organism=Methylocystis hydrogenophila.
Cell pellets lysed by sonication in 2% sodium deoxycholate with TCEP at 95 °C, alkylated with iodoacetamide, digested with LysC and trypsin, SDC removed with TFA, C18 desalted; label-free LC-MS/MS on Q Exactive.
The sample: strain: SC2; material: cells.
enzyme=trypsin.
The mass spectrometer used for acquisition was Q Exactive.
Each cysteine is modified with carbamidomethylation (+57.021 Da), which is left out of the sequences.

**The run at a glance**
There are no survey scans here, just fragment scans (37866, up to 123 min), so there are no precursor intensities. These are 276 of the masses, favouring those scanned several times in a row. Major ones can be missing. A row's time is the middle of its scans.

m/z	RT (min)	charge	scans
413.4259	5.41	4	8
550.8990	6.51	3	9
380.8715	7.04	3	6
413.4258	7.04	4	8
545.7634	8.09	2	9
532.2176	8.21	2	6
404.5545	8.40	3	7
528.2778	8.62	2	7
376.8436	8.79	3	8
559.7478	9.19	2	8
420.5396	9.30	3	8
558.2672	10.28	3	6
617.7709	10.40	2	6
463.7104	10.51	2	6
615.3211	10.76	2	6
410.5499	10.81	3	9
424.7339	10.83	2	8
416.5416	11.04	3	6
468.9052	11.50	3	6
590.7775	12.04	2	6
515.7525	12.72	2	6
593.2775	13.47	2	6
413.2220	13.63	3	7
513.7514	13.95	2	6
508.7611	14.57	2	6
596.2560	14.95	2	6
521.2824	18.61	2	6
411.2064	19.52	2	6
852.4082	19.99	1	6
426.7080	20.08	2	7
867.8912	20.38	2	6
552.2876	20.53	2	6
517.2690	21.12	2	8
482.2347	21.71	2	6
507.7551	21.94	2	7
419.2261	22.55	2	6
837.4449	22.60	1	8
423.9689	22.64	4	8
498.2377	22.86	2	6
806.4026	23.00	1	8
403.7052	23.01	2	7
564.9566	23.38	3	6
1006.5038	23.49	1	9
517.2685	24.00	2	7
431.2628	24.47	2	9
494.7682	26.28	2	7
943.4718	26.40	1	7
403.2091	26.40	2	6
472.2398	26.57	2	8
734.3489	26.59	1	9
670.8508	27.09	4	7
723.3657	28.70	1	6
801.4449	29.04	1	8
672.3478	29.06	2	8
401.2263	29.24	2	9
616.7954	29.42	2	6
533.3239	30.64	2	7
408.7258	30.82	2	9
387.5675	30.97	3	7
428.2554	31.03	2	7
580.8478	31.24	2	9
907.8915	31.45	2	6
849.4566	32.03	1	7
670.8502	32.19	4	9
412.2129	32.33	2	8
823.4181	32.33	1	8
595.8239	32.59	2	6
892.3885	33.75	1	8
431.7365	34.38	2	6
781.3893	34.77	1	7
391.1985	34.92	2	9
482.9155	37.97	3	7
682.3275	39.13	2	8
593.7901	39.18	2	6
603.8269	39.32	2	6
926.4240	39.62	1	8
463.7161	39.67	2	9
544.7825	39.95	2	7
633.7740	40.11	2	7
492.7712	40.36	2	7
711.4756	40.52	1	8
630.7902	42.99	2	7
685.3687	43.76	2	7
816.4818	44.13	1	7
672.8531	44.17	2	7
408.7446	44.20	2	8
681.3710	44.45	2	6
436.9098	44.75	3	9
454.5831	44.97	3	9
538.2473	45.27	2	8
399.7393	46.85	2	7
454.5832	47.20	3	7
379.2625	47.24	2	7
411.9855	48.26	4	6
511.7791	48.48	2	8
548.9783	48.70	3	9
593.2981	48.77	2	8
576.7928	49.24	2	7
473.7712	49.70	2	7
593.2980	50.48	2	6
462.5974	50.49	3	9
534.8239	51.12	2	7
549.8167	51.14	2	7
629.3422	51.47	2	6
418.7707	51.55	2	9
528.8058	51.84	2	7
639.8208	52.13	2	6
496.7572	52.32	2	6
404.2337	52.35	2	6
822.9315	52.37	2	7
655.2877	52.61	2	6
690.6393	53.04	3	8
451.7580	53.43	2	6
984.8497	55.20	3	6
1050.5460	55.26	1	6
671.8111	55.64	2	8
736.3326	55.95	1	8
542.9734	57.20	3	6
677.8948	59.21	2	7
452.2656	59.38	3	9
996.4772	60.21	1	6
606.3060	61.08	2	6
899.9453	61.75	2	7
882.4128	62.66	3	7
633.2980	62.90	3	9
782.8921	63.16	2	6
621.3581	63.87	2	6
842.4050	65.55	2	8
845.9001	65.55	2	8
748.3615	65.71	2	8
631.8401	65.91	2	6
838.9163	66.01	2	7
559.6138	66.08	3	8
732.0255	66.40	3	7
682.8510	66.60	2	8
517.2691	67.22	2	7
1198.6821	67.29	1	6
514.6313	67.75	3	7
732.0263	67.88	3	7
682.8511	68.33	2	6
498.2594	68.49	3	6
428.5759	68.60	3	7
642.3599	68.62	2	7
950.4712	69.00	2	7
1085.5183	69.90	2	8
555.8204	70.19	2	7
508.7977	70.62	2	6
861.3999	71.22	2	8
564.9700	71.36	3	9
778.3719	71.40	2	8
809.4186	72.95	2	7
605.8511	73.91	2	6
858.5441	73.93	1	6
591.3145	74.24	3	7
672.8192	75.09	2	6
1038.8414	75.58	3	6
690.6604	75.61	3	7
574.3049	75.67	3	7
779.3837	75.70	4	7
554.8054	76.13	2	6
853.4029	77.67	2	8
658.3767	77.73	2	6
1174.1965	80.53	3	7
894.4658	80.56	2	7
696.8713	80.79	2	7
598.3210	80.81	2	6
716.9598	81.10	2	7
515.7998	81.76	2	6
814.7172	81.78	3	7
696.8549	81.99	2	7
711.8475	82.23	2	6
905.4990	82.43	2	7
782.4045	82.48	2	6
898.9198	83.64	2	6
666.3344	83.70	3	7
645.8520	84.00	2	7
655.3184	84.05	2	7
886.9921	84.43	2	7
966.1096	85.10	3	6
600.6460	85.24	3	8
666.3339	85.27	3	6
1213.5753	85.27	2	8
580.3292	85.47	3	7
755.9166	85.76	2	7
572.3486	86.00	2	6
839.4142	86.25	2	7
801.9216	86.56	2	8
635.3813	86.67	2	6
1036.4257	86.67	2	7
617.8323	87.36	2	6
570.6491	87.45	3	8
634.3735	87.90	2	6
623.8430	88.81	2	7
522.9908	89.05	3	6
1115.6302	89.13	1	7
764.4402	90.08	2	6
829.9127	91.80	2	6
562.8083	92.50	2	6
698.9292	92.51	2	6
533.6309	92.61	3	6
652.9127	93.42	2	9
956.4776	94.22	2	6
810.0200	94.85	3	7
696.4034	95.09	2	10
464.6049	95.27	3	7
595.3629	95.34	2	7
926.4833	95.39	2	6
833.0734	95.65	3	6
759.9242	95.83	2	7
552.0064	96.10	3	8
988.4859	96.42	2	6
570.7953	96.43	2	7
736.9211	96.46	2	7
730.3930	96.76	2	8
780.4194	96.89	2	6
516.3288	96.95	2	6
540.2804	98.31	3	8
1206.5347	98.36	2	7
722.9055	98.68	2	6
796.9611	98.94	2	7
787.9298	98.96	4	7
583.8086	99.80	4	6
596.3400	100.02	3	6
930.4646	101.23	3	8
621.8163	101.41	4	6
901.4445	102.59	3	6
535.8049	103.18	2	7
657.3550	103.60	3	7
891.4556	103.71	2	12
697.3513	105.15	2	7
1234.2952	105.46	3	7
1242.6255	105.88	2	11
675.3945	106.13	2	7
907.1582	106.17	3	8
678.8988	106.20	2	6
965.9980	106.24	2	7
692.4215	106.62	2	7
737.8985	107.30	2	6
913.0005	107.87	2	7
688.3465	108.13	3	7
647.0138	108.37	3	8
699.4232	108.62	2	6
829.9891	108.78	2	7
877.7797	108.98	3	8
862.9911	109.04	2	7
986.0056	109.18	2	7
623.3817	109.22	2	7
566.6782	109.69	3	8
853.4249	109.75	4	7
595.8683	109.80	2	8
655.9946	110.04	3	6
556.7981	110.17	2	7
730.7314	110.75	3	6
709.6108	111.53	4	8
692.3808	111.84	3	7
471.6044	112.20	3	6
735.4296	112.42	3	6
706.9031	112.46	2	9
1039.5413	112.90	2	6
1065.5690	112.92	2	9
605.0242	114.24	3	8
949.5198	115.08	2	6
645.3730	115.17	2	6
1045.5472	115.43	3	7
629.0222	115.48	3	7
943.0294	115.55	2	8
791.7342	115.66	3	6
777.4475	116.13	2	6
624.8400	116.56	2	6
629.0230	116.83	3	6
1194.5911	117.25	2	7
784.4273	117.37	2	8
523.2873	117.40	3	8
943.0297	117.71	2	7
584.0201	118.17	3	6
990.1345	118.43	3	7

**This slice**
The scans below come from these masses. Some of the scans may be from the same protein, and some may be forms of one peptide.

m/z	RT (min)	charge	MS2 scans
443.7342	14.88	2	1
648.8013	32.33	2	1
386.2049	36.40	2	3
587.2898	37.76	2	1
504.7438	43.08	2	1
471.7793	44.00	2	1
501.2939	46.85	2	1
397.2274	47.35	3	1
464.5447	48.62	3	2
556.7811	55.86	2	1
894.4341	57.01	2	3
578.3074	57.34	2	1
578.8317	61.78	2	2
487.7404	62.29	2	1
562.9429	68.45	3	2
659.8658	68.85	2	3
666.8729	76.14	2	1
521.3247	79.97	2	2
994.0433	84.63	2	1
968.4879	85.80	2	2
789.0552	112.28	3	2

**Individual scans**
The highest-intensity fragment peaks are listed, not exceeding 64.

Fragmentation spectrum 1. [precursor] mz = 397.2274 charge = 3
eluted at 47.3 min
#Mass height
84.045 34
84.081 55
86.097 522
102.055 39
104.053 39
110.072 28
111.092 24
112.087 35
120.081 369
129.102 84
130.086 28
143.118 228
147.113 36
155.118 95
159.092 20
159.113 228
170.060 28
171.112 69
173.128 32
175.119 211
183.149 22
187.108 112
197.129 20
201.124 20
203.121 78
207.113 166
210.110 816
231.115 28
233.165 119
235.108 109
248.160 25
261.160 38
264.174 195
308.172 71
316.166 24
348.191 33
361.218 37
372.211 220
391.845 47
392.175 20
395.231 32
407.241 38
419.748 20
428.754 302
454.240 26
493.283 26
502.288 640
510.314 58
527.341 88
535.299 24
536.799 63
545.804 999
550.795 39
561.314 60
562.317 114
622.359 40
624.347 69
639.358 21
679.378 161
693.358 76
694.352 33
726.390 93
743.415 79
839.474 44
Suggested sequence: VSFLSEPVRR (prob. 99%)
Fragment annotation: 175.119 -> y1; 527.341 -> y4; 264.174 -> y4++; 743.415 -> y6; 372.211 -> y6++; 428.754 -> y7++; 502.288 -> y8++; 545.804 -> y9++; 187.108 -> b2; 510.314 -> y4-NH3; 639.358 -> y5-NH3; 726.390 -> y6-NH3; 839.474 -> y7-NH3; 419.748 -> y7-H2O++; 493.283 -> y8-H2O++; 536.799 -> y9-H2O++; 316.166 -> b3-H2O; 159.113 -> a2; 173.128 -> internal LS-CO; 197.129 -> internal PV; 201.124 -> internal LS; 207.113 -> internal SF-CO; 233.165 -> internal FL-CO; 235.108 -> internal SF; 261.160 -> internal FL; 348.191 -> internal SFL; 84.045 -> immonium E-H2O; 86.097 -> immonium L/I; 102.055 -> immonium E; 112.087 -> immonium R-NH3; 120.081 -> immonium F

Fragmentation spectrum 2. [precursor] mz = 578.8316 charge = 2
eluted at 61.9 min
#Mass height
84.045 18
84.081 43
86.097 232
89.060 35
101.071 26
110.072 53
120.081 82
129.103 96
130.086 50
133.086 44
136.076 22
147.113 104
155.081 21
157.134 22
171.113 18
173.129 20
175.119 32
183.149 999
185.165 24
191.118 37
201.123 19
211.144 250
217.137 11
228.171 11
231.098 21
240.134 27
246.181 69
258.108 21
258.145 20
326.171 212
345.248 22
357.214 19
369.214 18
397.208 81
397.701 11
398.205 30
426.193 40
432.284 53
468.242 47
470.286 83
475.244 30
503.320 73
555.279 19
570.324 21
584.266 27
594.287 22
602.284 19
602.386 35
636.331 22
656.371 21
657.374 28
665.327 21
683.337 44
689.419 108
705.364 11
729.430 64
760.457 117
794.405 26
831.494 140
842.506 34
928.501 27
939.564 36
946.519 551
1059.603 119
Suggested sequence: PIDAASVASVVK (prob. 99%)
Fragment annotation: 147.113 -> y1; 246.181 -> y2; 345.248 -> y3; 432.284 -> y4; 503.320 -> y5; 602.386 -> y6; 689.419 -> y7; 760.457 -> y8; 831.494 -> y9; 946.519 -> y10; 1059.603 -> y11; 211.144 -> b2; 326.171 -> b3; 397.208 -> b4; 468.242 -> b5; 555.279 -> b6; 129.103 -> y1-H2O; 130.086 -> y1-NH3; 228.171 -> y2-H2O; 636.331 -> b7-H2O; 794.405 -> b9-H2O; 183.149 -> a2; 369.214 -> a4; 570.324 -> parent-NH3++; 171.113 -> internal VA; 240.134 -> internal ASV-H2O; 258.108 -> internal DAA; 258.145 -> internal ASV; 357.214 -> internal VASV; 84.081 -> immonium K-NH3; 86.097 -> immonium L/I

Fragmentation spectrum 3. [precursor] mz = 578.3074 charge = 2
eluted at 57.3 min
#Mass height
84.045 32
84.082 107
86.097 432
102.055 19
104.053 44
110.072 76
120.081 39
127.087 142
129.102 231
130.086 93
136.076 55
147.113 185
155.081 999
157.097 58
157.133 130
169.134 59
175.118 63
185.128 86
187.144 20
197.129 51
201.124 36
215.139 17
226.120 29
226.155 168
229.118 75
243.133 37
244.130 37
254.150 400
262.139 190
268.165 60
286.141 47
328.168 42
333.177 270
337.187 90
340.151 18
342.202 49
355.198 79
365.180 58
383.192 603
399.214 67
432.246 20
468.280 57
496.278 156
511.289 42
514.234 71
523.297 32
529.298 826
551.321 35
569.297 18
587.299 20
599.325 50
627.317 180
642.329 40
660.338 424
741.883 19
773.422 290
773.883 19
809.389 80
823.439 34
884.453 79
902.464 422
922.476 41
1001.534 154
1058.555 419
Suggested sequence: PGVEIMPVADK (prob. 99%)
Fragment annotation: 147.113 -> y1; 262.139 -> y2; 333.177 -> y3; 432.246 -> y4; 529.298 -> y5; 660.338 -> y6; 773.422 -> y7; 902.464 -> y8; 1001.534 -> y9; 1058.555 -> y10; 155.081 -> b2; 254.150 -> b3; 383.192 -> b4; 496.278 -> b5; 627.317 -> b6; 823.439 -> b8; 129.102 -> y1-H2O; 130.086 -> y1-NH3; 244.130 -> y2-H2O; 511.289 -> y5-H2O; 642.329 -> y6-H2O; 884.453 -> y8-H2O; 365.180 -> b4-H2O; 127.087 -> a2; 226.155 -> a3; 355.198 -> a4; 468.280 -> a5; 599.325 -> a6; 569.297 -> parent-H2O++; 157.097 -> internal GV; 169.134 -> internal PV-CO; 197.129 -> internal PV; 201.124 -> internal VE-CO; 215.139 -> internal EI-CO; 229.118 -> internal VE; 243.133 -> internal EI; 268.165 -> internal PVA; 286.141 -> internal GVE; 328.168 -> internal MPV; 342.202 -> internal VEI; 84.045 -> immonium E-H2O; 84.082 -> immonium K-NH3; 86.097 -> immonium L/I; 102.055 -> immonium E; 104.053 -> immonium M

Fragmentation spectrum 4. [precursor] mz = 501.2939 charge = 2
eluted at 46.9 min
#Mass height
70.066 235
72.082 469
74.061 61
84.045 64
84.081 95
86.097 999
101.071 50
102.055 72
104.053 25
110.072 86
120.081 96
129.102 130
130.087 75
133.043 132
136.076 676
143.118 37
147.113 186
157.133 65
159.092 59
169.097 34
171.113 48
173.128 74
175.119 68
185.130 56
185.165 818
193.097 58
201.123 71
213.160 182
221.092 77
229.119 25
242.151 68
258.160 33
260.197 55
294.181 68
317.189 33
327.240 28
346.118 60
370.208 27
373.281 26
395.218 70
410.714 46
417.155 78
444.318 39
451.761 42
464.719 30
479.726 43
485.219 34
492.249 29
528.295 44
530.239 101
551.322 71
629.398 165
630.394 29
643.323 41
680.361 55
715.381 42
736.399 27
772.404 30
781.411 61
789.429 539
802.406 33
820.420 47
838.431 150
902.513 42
Suggested sequence: VICGQALIK (prob. 99%)
Fragment annotation: 147.113 -> y1; 260.197 -> y2; 373.281 -> y3; 444.318 -> y4; 629.398 -> y6; 789.429 -> y7; 395.218 -> y7++; 902.513 -> y8; 451.761 -> y8++; 213.160 -> b2; 129.102 -> y1-H2O; 130.087 -> y1-NH3; 772.404 -> y7-NH3; 185.165 -> a2; 157.133 -> internal AL-CO; 185.130 -> internal AL; 346.118 -> internal CGQ; 370.208 -> internal GQAL; 417.155 -> internal CGQA; 72.082 -> immonium V; 84.045 -> immonium Q-NH3; 84.081 -> immonium K-NH3; 86.097 -> immonium L/I; 101.071 -> immonium Q; 133.043 -> immonium C(cam)

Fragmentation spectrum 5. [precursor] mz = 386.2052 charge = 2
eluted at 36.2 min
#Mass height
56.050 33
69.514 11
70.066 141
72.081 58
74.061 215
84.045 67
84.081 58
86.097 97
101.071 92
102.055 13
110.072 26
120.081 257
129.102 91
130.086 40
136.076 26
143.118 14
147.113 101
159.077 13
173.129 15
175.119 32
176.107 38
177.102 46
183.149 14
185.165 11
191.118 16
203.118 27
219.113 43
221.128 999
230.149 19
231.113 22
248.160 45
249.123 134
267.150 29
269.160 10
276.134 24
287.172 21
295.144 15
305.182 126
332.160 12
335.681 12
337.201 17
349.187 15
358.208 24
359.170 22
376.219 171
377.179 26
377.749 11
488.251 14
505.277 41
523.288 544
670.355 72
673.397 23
Suggested sequence: TFFAGTK (prob. 99%)
Fragment annotation: 147.113 -> y1; 248.160 -> y2; 305.182 -> y3; 376.219 -> y4; 523.288 -> y5; 670.355 -> y6; 335.681 -> y6++; 249.123 -> b2; 129.102 -> y1-H2O; 130.086 -> y1-NH3; 230.149 -> y2-H2O; 287.172 -> y3-H2O; 358.208 -> y4-H2O; 505.277 -> y5-H2O; 231.113 -> b2-H2O; 74.061 -> a1; 221.128 -> a2; 159.077 -> internal GT; 191.118 -> internal FA-CO; 219.113 -> internal FA; 267.150 -> internal FF-CO; 276.134 -> internal FAG; 295.144 -> internal FF; 377.179 -> internal FAGT; 84.081 -> immonium K-NH3; 120.081 -> immonium F

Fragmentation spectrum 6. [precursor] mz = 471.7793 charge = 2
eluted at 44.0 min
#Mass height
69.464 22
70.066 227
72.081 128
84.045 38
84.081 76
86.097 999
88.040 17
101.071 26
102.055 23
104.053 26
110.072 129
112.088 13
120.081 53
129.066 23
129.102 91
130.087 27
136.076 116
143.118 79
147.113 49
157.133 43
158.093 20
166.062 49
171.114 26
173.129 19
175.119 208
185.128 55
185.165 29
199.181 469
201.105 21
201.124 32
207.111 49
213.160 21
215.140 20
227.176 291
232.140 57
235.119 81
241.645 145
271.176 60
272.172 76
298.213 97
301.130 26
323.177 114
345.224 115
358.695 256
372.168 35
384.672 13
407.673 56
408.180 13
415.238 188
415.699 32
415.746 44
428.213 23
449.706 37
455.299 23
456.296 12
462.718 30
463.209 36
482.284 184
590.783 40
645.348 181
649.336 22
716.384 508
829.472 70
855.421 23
Suggested sequence: LLAYHLGR (prob. 99%)
Fragment annotation: 175.119 -> y1; 232.140 -> y2; 345.224 -> y3; 482.284 -> y4; 241.645 -> y4++; 645.348 -> y5; 323.177 -> y5++; 716.384 -> y6; 358.695 -> y6++; 829.472 -> y7; 415.238 -> y7++; 227.176 -> b2; 298.213 -> b3; 158.093 -> y1-NH3; 199.181 -> a2; 143.118 -> internal LG-CO; 157.133 -> internal LA-CO; 171.114 -> internal LG; 185.128 -> internal LA; 301.130 -> internal YH; 372.168 -> internal AYH; 86.097 -> immonium L/I; 110.072 -> immonium H; 112.088 -> immonium R-NH3; 136.076 -> immonium Y

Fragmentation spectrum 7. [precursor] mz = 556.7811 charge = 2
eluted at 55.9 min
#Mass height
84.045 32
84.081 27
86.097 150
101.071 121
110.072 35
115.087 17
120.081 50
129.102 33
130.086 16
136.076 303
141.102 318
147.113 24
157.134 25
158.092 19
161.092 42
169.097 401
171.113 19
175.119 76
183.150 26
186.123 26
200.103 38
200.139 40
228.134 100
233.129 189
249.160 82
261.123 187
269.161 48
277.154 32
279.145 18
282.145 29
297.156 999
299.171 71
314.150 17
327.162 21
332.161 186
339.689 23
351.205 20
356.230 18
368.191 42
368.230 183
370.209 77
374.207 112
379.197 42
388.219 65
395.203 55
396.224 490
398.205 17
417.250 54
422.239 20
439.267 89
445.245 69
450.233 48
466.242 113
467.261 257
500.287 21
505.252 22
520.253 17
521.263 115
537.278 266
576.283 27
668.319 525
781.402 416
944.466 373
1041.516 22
Suggested sequence: APYIMAAGYR (prob. 50%); alternatively APYLMAAGYR (prob. 50%)
Fragment annotation for the leading candidate: 175.119 -> y1; 395.203 -> y3; 466.242 -> y4; 537.278 -> y5; 668.319 -> y6; 781.402 -> y7; 944.466 -> y8; 1041.516 -> y9; 521.263 -> y9++; 169.097 -> b2; 332.161 -> b3; 445.245 -> b4; 576.283 -> b5; 158.092 -> y1-NH3; 520.253 -> y5-NH3; 314.150 -> b3-H2O; 141.102 -> a2; 417.250 -> a4; 200.103 -> internal AAG; 233.129 -> internal PY-CO; 249.160 -> internal YI-CO; 261.123 -> internal PY; 277.154 -> internal YI; 374.207 -> internal PYI; 505.252 -> internal PYIM; 86.097 -> immonium L/I; 136.076 -> immonium Y

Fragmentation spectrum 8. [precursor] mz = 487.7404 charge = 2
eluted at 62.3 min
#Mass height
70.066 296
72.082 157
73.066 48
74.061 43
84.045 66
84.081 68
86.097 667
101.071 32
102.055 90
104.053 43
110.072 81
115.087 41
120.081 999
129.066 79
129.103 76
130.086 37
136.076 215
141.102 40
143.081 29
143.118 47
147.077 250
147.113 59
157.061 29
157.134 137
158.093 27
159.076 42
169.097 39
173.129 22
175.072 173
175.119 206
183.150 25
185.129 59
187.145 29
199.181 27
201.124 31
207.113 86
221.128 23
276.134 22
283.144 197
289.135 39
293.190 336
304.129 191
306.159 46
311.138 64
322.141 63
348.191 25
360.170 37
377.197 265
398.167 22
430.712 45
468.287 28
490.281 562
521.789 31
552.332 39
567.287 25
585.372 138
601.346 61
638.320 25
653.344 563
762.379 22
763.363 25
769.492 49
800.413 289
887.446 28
Suggested sequence: SSFYLAMR (prob. 99%)
Fragment annotation: 175.119 -> y1; 306.159 -> y2; 377.197 -> y3; 490.281 -> y4; 653.344 -> y5; 800.413 -> y6; 887.446 -> y7; 175.072 -> b2; 322.141 -> b3; 158.093 -> y1-NH3; 289.135 -> y2-NH3; 360.170 -> y3-NH3; 157.061 -> b2-H2O; 304.129 -> b3-H2O; 147.077 -> a2; 157.134 -> internal LA-CO; 185.129 -> internal LA; 283.144 -> internal FY-CO; 311.138 -> internal FY; 348.191 -> internal YLA; 86.097 -> immonium L/I; 104.053 -> immonium M; 120.081 -> immonium F; 136.076 -> immonium Y

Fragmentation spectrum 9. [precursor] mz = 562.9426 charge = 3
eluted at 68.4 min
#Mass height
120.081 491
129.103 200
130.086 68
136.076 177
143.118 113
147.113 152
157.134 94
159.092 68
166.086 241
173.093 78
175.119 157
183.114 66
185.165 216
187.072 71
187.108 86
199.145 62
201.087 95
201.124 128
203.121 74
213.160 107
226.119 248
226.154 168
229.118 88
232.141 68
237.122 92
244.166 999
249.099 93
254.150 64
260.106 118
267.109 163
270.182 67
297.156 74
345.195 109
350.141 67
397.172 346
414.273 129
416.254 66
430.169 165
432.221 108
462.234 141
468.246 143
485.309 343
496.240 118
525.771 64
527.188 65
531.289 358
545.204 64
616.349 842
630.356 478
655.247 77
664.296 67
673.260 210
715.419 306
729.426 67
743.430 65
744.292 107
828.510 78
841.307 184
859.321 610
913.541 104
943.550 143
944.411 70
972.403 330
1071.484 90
Suggested sequence: EHYDQADLVMAGLPK (prob. 99%)
Fragment annotation: 147.113 -> y1; 244.166 -> y2; 414.273 -> y4; 485.309 -> y5; 616.349 -> y6; 715.419 -> y7; 828.510 -> y8; 267.109 -> b2; 430.169 -> b3; 545.204 -> b4; 673.260 -> b5; 744.292 -> b6; 859.321 -> b7; 972.403 -> b8; 1071.484 -> b9; 129.103 -> y1-H2O; 130.086 -> y1-NH3; 226.154 -> y2-H2O; 249.099 -> b2-H2O; 527.188 -> b4-H2O; 655.247 -> b5-H2O; 841.307 -> b7-H2O; 944.411 -> a8; 185.165 -> internal LV-CO; 187.072 -> internal AD; 201.124 -> internal DL-CO; 213.160 -> internal LV; 229.118 -> internal DL; 260.106 -> internal MAG; 136.076 -> immonium Y

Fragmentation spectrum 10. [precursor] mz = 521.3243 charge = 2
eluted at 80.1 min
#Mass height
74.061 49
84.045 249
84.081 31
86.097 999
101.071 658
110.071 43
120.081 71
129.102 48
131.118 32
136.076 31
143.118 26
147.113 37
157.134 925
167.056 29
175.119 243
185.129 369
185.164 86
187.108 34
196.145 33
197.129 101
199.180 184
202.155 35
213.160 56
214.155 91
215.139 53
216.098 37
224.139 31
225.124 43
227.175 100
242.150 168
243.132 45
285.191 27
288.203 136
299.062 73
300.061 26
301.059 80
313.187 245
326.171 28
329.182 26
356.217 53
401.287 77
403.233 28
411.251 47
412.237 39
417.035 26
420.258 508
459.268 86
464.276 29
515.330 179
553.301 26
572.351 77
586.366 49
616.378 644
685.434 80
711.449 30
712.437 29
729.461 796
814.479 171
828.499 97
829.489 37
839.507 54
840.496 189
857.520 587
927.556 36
Suggested sequence: ALQLTNILR (prob. 99%)
Fragment annotation: 175.119 -> y1; 288.203 -> y2; 401.287 -> y3; 515.330 -> y4; 616.378 -> y5; 729.461 -> y6; 857.520 -> y7; 185.129 -> b2; 313.187 -> b3; 711.449 -> y6-H2O; 712.437 -> y6-NH3; 839.507 -> y7-H2O; 840.496 -> y7-NH3; 420.258 -> y7-H2O++; 157.134 -> a2; 285.191 -> a3; 197.129 -> internal LT-H2O; 199.180 -> internal IL-CO; 214.155 -> internal LQ-CO; 215.139 -> internal LT; 216.098 -> internal TN; 227.175 -> internal IL; 242.150 -> internal LQ; 329.182 -> internal LTN; 74.061 -> immonium T; 84.045 -> immonium Q-NH3; 86.097 -> immonium L/I; 101.071 -> immonium Q

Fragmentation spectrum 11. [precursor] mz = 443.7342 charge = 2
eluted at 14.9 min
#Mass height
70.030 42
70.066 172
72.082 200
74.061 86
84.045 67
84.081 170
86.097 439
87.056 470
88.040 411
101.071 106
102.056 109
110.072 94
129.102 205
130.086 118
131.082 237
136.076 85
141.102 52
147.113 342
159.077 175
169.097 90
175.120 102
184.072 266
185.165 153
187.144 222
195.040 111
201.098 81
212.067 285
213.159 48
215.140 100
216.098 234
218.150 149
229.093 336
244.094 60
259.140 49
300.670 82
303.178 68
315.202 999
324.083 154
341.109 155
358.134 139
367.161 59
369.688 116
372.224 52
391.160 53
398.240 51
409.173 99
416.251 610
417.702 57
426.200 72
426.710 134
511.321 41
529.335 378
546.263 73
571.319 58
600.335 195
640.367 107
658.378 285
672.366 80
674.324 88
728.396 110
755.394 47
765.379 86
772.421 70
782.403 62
Suggested sequence: NNEITPAK (prob. 99%)
Fragment annotation: 147.113 -> y1; 218.150 -> y2; 315.202 -> y3; 416.251 -> y4; 529.335 -> y5; 658.378 -> y6; 772.421 -> y7; 229.093 -> b2; 358.134 -> b3; 129.102 -> y1-H2O; 130.086 -> y1-NH3; 398.240 -> y4-H2O; 511.321 -> y5-H2O; 640.367 -> y6-H2O; 755.394 -> y7-NH3; 212.067 -> b2-NH3; 341.109 -> b3-NH3; 87.056 -> a1; 201.098 -> a2; 141.102 -> internal PA-CO; 169.097 -> internal PA; 187.144 -> internal IT-CO; 215.140 -> internal IT; 216.098 -> internal NE-CO; 244.094 -> internal NE; 70.066 -> immonium P; 74.061 -> immonium T; 84.045 -> immonium E-H2O; 84.081 -> immonium K-NH3; 86.097 -> immonium L/I; 102.056 -> immonium E

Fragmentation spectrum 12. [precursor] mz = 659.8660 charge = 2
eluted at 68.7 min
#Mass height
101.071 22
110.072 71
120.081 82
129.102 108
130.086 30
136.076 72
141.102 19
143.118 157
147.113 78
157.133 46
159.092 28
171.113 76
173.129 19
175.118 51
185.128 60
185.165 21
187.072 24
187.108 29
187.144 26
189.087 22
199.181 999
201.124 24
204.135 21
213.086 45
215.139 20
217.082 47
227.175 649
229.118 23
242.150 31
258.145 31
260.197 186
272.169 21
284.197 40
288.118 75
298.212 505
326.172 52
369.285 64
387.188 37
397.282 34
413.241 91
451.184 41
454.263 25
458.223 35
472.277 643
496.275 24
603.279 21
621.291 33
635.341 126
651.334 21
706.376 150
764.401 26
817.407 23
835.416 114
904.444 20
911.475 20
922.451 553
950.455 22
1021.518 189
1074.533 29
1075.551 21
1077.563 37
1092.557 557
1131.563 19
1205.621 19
Suggested sequence: LIAVSEAYPDLK (prob. 99%)
Fragment annotation: 147.113 -> y1; 260.197 -> y2; 472.277 -> y4; 635.341 -> y5; 706.376 -> y6; 835.416 -> y7; 922.451 -> y8; 1021.518 -> y9; 1092.557 -> y10; 227.175 -> b2; 298.212 -> b3; 397.282 -> b4; 129.102 -> y1-H2O; 130.086 -> y1-NH3; 454.263 -> y4-H2O; 817.407 -> y7-H2O; 904.444 -> y8-H2O; 199.181 -> a2; 369.285 -> a4; 143.118 -> internal AV-CO; 157.133 -> internal IA-CO; 171.113 -> internal AV; 185.128 -> internal IA; 187.108 -> internal VS; 189.087 -> internal SE-CO; 201.124 -> internal DL-CO; 213.086 -> internal PD; 217.082 -> internal SE; 229.118 -> internal DL; 258.145 -> internal AVS; 284.197 -> internal IAV; 288.118 -> internal SEA; 326.172 -> internal PDL; 387.188 -> internal AVSE; 451.184 -> internal SEAY; 136.076 -> immonium Y

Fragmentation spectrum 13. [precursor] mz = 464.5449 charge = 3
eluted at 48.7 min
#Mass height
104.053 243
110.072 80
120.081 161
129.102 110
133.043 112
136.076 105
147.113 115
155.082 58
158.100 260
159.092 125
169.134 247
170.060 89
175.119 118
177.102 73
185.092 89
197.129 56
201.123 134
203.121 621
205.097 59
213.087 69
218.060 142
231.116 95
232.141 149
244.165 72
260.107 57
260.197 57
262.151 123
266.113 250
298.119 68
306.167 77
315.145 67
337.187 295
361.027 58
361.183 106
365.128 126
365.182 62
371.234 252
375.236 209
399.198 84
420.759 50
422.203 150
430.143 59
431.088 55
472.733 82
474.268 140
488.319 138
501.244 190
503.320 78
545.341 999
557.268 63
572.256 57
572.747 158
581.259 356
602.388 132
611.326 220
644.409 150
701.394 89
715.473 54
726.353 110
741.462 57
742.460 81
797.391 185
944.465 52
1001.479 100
Suggested sequence: no peptide assigned

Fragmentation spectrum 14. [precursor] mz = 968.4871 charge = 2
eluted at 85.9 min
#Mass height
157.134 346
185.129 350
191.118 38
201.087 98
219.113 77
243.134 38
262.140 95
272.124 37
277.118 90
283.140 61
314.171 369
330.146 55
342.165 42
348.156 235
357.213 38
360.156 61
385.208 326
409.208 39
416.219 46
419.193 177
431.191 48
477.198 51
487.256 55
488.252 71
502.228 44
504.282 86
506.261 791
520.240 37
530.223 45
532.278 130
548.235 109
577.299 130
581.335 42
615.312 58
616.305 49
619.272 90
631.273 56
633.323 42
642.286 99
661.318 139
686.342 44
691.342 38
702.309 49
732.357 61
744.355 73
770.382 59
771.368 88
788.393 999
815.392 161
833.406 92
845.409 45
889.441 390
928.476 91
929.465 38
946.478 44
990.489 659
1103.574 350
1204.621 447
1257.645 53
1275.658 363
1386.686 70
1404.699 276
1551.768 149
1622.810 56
Suggested sequence: AIEAFEATLTTPNAPFDK (prob. 99%)
Fragment annotation: 262.140 -> y2; 409.208 -> y3; 506.261 -> y4; 577.299 -> y5; 691.342 -> y6; 788.393 -> y7; 889.441 -> y8; 990.489 -> y9; 1103.574 -> y10; 1204.621 -> y11; 1275.658 -> y12; 1404.699 -> y13; 1551.768 -> y14; 1622.810 -> y15; 185.129 -> b2; 314.171 -> b3; 385.208 -> b4; 532.278 -> b5; 661.318 -> b6; 732.357 -> b7; 833.406 -> b8; 488.252 -> y4-H2O; 770.382 -> y7-H2O; 771.368 -> y7-NH3; 1257.645 -> y12-H2O; 1386.686 -> y13-H2O; 815.392 -> b8-H2O; 928.476 -> b9-H2O; 157.134 -> a2; 357.213 -> a4; 504.282 -> a5; 633.323 -> a6; 191.118 -> internal AF-CO; 201.087 -> internal EA; 219.113 -> internal AF; 243.134 -> internal IE; 277.118 -> internal FE; 283.140 -> internal PNA; 330.146 -> internal EAF-H2O; 348.156 -> internal EAF; 360.156 -> internal PFD; 419.193 -> internal AFEA; 431.191 -> internal APFD; 477.198 -> internal EAFE; 642.286 -> internal PNAPFD

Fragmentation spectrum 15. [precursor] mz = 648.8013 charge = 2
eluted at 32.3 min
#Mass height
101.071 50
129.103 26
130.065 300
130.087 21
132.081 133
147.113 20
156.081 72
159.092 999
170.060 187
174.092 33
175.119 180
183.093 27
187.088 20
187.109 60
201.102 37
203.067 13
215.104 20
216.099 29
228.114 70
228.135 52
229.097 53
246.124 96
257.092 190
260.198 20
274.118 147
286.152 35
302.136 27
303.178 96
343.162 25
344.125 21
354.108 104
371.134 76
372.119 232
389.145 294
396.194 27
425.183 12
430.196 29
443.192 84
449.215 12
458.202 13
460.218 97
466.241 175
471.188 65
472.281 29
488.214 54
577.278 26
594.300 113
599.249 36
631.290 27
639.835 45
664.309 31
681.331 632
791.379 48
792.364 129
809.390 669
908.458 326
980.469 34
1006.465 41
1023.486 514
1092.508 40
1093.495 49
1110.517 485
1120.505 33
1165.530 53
Suggested sequence: WSDVQSQYQR (prob. 99%)
Fragment annotation: 175.119 -> y1; 303.178 -> y2; 466.241 -> y3; 594.300 -> y4; 681.331 -> y5; 809.390 -> y6; 908.458 -> y7; 1023.486 -> y8; 1110.517 -> y9; 274.118 -> b2; 389.145 -> b3; 488.214 -> b4; 286.152 -> y2-NH3; 449.215 -> y3-NH3; 577.278 -> y4-NH3; 664.309 -> y5-NH3; 791.379 -> y6-H2O; 792.364 -> y6-NH3; 396.194 -> y6-H2O++; 1006.465 -> y8-NH3; 1092.508 -> y9-H2O; 1093.495 -> y9-NH3; 371.134 -> b3-H2O; 599.249 -> b5-NH3; 246.124 -> a2; 460.218 -> a4; 187.109 -> internal DV-CO; 203.067 -> internal SD; 215.104 -> internal DV; 216.099 -> internal QS; 228.135 -> internal VQ; 302.136 -> internal SDV; 343.162 -> internal DVQ; 430.196 -> internal SDVQ; 101.071 -> immonium Q; 159.092 -> immonium W

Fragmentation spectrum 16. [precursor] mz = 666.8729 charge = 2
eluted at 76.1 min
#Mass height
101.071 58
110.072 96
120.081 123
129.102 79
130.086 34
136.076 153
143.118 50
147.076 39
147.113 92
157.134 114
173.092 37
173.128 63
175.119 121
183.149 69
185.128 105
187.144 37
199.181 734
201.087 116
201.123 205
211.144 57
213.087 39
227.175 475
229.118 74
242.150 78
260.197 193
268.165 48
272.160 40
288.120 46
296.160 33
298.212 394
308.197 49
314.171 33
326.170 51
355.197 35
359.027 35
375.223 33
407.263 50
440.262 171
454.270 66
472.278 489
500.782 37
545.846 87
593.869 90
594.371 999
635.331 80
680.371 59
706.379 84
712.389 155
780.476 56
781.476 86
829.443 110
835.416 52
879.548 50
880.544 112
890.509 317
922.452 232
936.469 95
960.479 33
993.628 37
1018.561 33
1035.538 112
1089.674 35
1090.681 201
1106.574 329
Suggested sequence: LIALSEAYPDLK (prob. 75%); alternatively LLAVTEAYPDLK (prob. 10%)
Fragment annotation for the leading candidate: 147.113 -> y1; 260.197 -> y2; 375.223 -> y3; 472.278 -> y4; 706.379 -> y6; 835.416 -> y7; 922.452 -> y8; 1035.538 -> y9; 1106.574 -> y10; 227.175 -> b2; 298.212 -> b3; 129.102 -> y1-H2O; 130.086 -> y1-NH3; 454.270 -> y4-H2O; 199.181 -> a2; 157.134 -> internal IA-CO; 173.092 -> internal EA-CO; 173.128 -> internal LS-CO; 185.128 -> internal IA; 201.087 -> internal EA; 201.123 -> internal LS; 213.087 -> internal PD; 229.118 -> internal DL; 272.160 -> internal ALS; 288.120 -> internal SEA; 326.170 -> internal PDL; 136.076 -> immonium Y

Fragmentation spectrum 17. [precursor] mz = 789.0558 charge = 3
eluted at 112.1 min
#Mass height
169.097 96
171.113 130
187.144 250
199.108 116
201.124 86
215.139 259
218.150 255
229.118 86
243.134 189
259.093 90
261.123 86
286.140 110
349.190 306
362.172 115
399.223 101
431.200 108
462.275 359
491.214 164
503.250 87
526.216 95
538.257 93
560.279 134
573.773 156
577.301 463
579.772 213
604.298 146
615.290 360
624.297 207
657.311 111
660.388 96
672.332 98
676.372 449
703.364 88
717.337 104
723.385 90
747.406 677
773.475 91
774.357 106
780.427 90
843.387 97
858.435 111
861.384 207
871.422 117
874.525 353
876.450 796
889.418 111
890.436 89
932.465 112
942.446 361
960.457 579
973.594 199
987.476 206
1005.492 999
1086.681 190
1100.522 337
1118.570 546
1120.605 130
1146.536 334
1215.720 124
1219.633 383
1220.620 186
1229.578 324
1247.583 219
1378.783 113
Suggested sequence: APYFHTGSVWTLEEAVDLMAK (prob. 99%)
Fragment annotation: 218.150 -> y2; 349.190 -> y3; 462.275 -> y4; 577.301 -> y5; 676.372 -> y6; 747.406 -> y7; 876.450 -> y8; 1005.492 -> y9; 503.250 -> y9++; 1118.570 -> y10; 1219.633 -> y11; 169.097 -> b2; 717.337 -> b6; 774.357 -> b7; 861.384 -> b8; 431.200 -> b8++; 960.457 -> b9; 1146.536 -> b10; 573.773 -> b10++; 1247.583 -> b11; 624.297 -> b11++; 201.124 -> y2-NH3; 560.279 -> y5-NH3; 858.435 -> y8-H2O; 987.476 -> y9-H2O; 843.387 -> b8-H2O; 942.446 -> b9-H2O; 1229.578 -> b11-H2O; 615.290 -> b11-H2O++; 932.465 -> a9; 171.113 -> internal AV; 187.144 -> internal TL-CO; 215.139 -> internal TL; 229.118 -> internal DL; 243.134 -> internal LE; 259.093 -> internal EE; 261.123 -> internal PY; 286.140 -> internal AVD; 399.223 -> internal AVDL

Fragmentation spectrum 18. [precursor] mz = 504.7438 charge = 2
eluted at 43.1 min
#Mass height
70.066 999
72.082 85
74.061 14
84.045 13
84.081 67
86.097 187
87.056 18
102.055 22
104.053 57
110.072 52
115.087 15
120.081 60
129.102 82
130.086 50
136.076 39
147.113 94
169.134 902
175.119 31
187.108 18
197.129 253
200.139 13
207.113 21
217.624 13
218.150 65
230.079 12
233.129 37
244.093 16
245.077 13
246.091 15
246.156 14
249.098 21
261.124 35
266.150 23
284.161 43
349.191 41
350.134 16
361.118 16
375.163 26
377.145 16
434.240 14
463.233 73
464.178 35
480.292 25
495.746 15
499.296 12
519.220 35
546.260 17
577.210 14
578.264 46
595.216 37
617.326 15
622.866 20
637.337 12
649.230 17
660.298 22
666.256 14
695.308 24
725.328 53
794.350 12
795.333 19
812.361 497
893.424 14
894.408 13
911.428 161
Suggested sequence: PVSFDNMAK (prob. 99%)
Fragment annotation: 147.113 -> y1; 218.150 -> y2; 349.191 -> y3; 463.233 -> y4; 578.264 -> y5; 725.328 -> y6; 812.361 -> y7; 911.428 -> y8; 197.129 -> b2; 284.161 -> b3; 546.260 -> b5; 660.298 -> b6; 129.102 -> y1-H2O; 130.086 -> y1-NH3; 200.139 -> y2-H2O; 794.350 -> y7-H2O; 795.333 -> y7-NH3; 893.424 -> y8-H2O; 894.408 -> y8-NH3; 266.150 -> b3-H2O; 169.134 -> a2; 187.108 -> internal VS; 230.079 -> internal DN; 246.091 -> internal NM; 350.134 -> internal SFD; 361.118 -> internal DNM; 377.145 -> internal FDN; 464.178 -> internal SFDN; 70.066 -> immonium P; 72.082 -> immonium V; 84.081 -> immonium K-NH3; 87.056 -> immonium N; 104.053 -> immonium M; 120.081 -> immonium F

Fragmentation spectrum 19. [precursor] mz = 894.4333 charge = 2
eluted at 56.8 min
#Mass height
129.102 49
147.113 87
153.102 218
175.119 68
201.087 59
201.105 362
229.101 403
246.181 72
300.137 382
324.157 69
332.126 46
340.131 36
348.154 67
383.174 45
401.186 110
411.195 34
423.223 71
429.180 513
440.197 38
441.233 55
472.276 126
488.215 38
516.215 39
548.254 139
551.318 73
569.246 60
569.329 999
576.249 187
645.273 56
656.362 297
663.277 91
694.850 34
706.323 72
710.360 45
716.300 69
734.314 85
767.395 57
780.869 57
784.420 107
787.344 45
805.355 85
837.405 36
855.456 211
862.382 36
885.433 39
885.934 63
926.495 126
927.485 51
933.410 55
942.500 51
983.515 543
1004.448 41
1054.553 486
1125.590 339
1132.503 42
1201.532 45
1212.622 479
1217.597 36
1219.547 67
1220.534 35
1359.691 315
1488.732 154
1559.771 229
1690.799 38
Suggested sequence: PMAEFSAAGAAQSPPEVK (prob. 99%)
Fragment annotation: 147.113 -> y1; 246.181 -> y2; 472.276 -> y4; 569.329 -> y5; 656.362 -> y6; 784.420 -> y7; 855.456 -> y8; 926.495 -> y9; 983.515 -> y10; 1054.553 -> y11; 1125.590 -> y12; 1212.622 -> y13; 1359.691 -> y14; 1488.732 -> y15; 1559.771 -> y16; 1690.799 -> y17; 229.101 -> b2; 300.137 -> b3; 429.180 -> b4; 576.249 -> b5; 663.277 -> b6; 734.314 -> b7; 805.355 -> b8; 862.382 -> b9; 933.410 -> b10; 1004.448 -> b11; 1132.503 -> b12; 1219.547 -> b13; 129.102 -> y1-H2O; 551.318 -> y5-H2O; 767.395 -> y7-NH3; 645.273 -> b6-H2O; 716.300 -> b7-H2O; 787.344 -> b8-H2O; 1201.532 -> b13-H2O; 201.105 -> a2; 401.186 -> a4; 548.254 -> a5; 706.323 -> a7; 885.433 -> parent-H2O++; 201.087 -> internal AE; 324.157 -> internal PPE; 332.126 -> internal MAE; 348.154 -> internal AEF; 423.223 -> internal PPEV; 885.934 -> parent-H2O++ M+1

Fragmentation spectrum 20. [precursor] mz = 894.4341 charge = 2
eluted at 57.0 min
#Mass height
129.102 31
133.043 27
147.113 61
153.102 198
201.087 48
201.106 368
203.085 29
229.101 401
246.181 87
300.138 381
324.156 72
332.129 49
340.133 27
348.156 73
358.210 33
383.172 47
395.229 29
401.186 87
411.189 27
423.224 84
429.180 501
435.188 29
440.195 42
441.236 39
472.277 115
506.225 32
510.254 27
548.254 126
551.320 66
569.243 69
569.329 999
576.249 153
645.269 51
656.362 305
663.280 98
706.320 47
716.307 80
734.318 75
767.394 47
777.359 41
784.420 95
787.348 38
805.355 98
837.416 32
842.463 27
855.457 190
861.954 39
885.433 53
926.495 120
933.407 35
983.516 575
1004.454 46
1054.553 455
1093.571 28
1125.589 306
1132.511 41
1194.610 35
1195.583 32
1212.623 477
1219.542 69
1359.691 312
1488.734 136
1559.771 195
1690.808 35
The same precursor as scan 19 and at about the same time. Recurring here: scan 19's y10, y11, y12, y13, y14, y15, y16 and y17.
Suggested sequence: PMAEFSAAGAAQSPPEVK (prob. 99%)
Fragment annotation: 147.113 -> y1; 246.181 -> y2; 472.277 -> y4; 569.329 -> y5; 656.362 -> y6; 784.420 -> y7; 855.457 -> y8; 926.495 -> y9; 983.516 -> y10; 1054.553 -> y11; 1125.589 -> y12; 1212.623 -> y13; 1359.691 -> y14; 1488.734 -> y15; 1559.771 -> y16; 1690.808 -> y17; 229.101 -> b2; 300.138 -> b3; 429.180 -> b4; 576.249 -> b5; 663.280 -> b6; 734.318 -> b7; 805.355 -> b8; 933.407 -> b10; 1004.454 -> b11; 1132.511 -> b12; 1219.542 -> b13; 129.102 -> y1-H2O; 551.320 -> y5-H2O; 767.394 -> y7-NH3; 1194.610 -> y13-H2O; 645.269 -> b6-H2O; 716.307 -> b7-H2O; 787.348 -> b8-H2O; 201.106 -> a2; 401.186 -> a4; 548.254 -> a5; 706.320 -> a7; 777.359 -> a8; 885.433 -> parent-H2O++; 201.087 -> internal AE; 203.085 -> internal MA; 324.156 -> internal PPE; 332.129 -> internal MAE; 348.156 -> internal AEF; 411.189 -> internal SPPE; 423.224 -> internal PPEV; 435.188 -> internal AEFS

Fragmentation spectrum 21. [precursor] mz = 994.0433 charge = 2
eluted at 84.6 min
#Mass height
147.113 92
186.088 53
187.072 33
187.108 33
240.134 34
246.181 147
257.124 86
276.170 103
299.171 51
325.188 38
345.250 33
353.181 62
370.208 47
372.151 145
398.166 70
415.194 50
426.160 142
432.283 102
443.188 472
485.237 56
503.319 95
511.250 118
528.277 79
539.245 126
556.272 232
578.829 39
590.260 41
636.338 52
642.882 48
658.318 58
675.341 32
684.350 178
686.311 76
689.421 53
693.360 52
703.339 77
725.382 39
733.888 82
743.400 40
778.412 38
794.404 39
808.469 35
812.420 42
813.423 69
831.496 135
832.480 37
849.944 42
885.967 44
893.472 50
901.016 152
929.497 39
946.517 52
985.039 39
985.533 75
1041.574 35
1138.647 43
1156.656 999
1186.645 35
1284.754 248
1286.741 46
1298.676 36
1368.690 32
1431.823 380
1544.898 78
Suggested sequence: no peptide assigned

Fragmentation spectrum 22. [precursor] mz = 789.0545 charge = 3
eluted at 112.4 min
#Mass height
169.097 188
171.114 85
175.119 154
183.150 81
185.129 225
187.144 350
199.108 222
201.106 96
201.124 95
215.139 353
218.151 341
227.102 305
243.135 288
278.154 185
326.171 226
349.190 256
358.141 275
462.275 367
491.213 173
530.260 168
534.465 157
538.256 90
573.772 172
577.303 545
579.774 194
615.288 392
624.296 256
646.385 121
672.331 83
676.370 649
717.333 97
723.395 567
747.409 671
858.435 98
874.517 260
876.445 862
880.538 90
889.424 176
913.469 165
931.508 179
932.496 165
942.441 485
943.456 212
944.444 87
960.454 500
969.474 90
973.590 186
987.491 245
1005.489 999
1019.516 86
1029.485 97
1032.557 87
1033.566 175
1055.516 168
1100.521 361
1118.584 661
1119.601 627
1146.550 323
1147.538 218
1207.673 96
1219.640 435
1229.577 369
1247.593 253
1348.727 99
The same precursor as scan 17 and at about the same time. The peaks in common include scan 17's y4, y5, y6, y7, y8, y9, y10 and y11.
Suggested sequence: APYFHTGSVWTLEEAVDLMAK (prob. 99%)
Fragment annotation: 218.151 -> y2; 349.190 -> y3; 462.275 -> y4; 577.303 -> y5; 676.370 -> y6; 747.409 -> y7; 876.445 -> y8; 1005.489 -> y9; 1118.584 -> y10; 1219.640 -> y11; 169.097 -> b2; 717.333 -> b6; 960.454 -> b9; 1146.550 -> b10; 573.772 -> b10++; 1247.593 -> b11; 624.296 -> b11++; 201.124 -> y2-NH3; 858.435 -> y8-H2O; 987.491 -> y9-H2O; 942.441 -> b9-H2O; 1229.577 -> b11-H2O; 615.288 -> b11-H2O++; 943.456 -> b17-H2O++; 171.114 -> internal AV; 187.144 -> internal TL-CO; 215.139 -> internal TL; 243.135 -> internal LE; 530.260 -> internal WTLE

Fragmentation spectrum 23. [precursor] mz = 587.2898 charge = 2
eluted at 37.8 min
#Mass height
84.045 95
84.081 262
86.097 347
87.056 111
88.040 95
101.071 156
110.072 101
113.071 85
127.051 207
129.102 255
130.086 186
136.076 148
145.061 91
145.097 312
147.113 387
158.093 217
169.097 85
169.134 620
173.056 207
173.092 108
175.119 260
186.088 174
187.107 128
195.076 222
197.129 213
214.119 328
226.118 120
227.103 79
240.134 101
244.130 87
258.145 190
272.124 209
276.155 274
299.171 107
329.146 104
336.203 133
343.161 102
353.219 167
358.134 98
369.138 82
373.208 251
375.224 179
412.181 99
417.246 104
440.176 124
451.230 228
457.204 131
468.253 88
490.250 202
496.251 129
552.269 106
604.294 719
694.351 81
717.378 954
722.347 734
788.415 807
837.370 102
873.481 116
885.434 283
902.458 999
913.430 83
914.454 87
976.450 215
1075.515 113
Suggested sequence: GDVNALNDVEK (prob. 99%)
Fragment annotation: 147.113 -> y1; 276.155 -> y2; 375.224 -> y3; 490.250 -> y4; 604.294 -> y5; 717.378 -> y6; 788.415 -> y7; 902.458 -> y8; 173.056 -> b2; 272.124 -> b3; 457.204 -> b5; 129.102 -> y1-H2O; 130.086 -> y1-NH3; 258.145 -> y2-H2O; 885.434 -> y8-NH3; 369.138 -> b4-NH3; 440.176 -> b5-NH3; 145.061 -> a2; 244.130 -> a3; 158.093 -> internal NA-CO; 186.088 -> internal NA; 214.119 -> internal VN; 299.171 -> internal NAL; 329.146 -> internal DVN; 343.161 -> internal LND; 84.045 -> immonium E-H2O; 84.081 -> immonium K-NH3; 86.097 -> immonium L/I; 87.056 -> immonium N; 88.040 -> immonium D

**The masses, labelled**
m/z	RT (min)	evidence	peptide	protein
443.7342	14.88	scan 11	NNEITPAK	Cytochrome-c peroxidase (A0ABX6EKG8)
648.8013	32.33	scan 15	WSDVQSQYQR	LemA family protein (A0ABX6EEJ4)
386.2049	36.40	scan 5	TFFAGTK	LemA family protein (A0ABX6EEJ4)
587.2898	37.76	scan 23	GDVNALNDVEK	Cytochrome-c peroxidase (A0ABX6EKG8)
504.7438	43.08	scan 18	PVSFDNMAK	Cytochrome-c peroxidase (A0ABX6EKG8)
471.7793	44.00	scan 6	LLAYHLGR	hpnD
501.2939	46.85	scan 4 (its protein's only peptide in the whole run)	VICGQALIK	DUF1737 domain-containing protein (A0A3G8MAP0) (rests on one peptide)
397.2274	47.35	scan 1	VSFLSEPVRR	hpnD
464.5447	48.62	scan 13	unknown	-
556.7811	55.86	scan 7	APYIMAAGYR (I or L uncertain)	hpnD
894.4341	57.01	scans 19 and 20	PMAEFSAAGAAQSPPEVK	LemA family protein (A0ABX6EEJ4)
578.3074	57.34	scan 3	PGVEIMPVADK	Cytochrome-c peroxidase (A0ABX6EKG8)
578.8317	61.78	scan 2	PIDAASVASVVK	Cytochrome-c peroxidase (A0ABX6EKG8)
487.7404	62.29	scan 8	SSFYLAMR	hpnD
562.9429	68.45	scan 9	EHYDQADLVMAGLPK	hpnD
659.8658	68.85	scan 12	LIAVSEAYPDLK	LemA family protein (A0ABX6EEJ4)
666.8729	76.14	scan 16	LIALSEAYPDLK (uncertain)	LemA family protein (A0A3G8M7K7), if the peptide is right
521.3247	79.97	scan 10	ALQLTNILR	hpnD
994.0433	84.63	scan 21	unknown	-
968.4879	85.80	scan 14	AIEAFEATLTTPNAPFDK	Cytochrome-c peroxidase (A0ABX6EKG8)
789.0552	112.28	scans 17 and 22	APYFHTGSVWTLEEAVDLMAK	Cytochrome-c peroxidase (A0ABX6EKG8)

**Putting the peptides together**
- Scans 1, 6, 7, 8, 9 and 10: 6 peptides of Presqualene diphosphate synthase HpnD (hpnD, A0A3G8M1A2, Methylocystis rosea). These scans cover residues 21-28, 84-93, 162-178, 228-242 and 247-256 of its 291 residues.
- Scans 2, 3, 11, 14, 17, 18, 22 and 23: 7 peptides of Cytochrome-c peroxidase (F7D13_15315, A0ABX6EKG8, Methylocystis rosea). These scans cover residues 34-53, 169-195, 199-209, 243-253 and 280-300 of its 345 residues.
- Scans 5, 12, 15, 19 and 20: 4 peptides of LemA family protein (F7D13_03865, A0ABX6EEJ4, Methylocystis rosea). These scans cover residues 39-48, 114-125 and 173-197 of its 198 residues.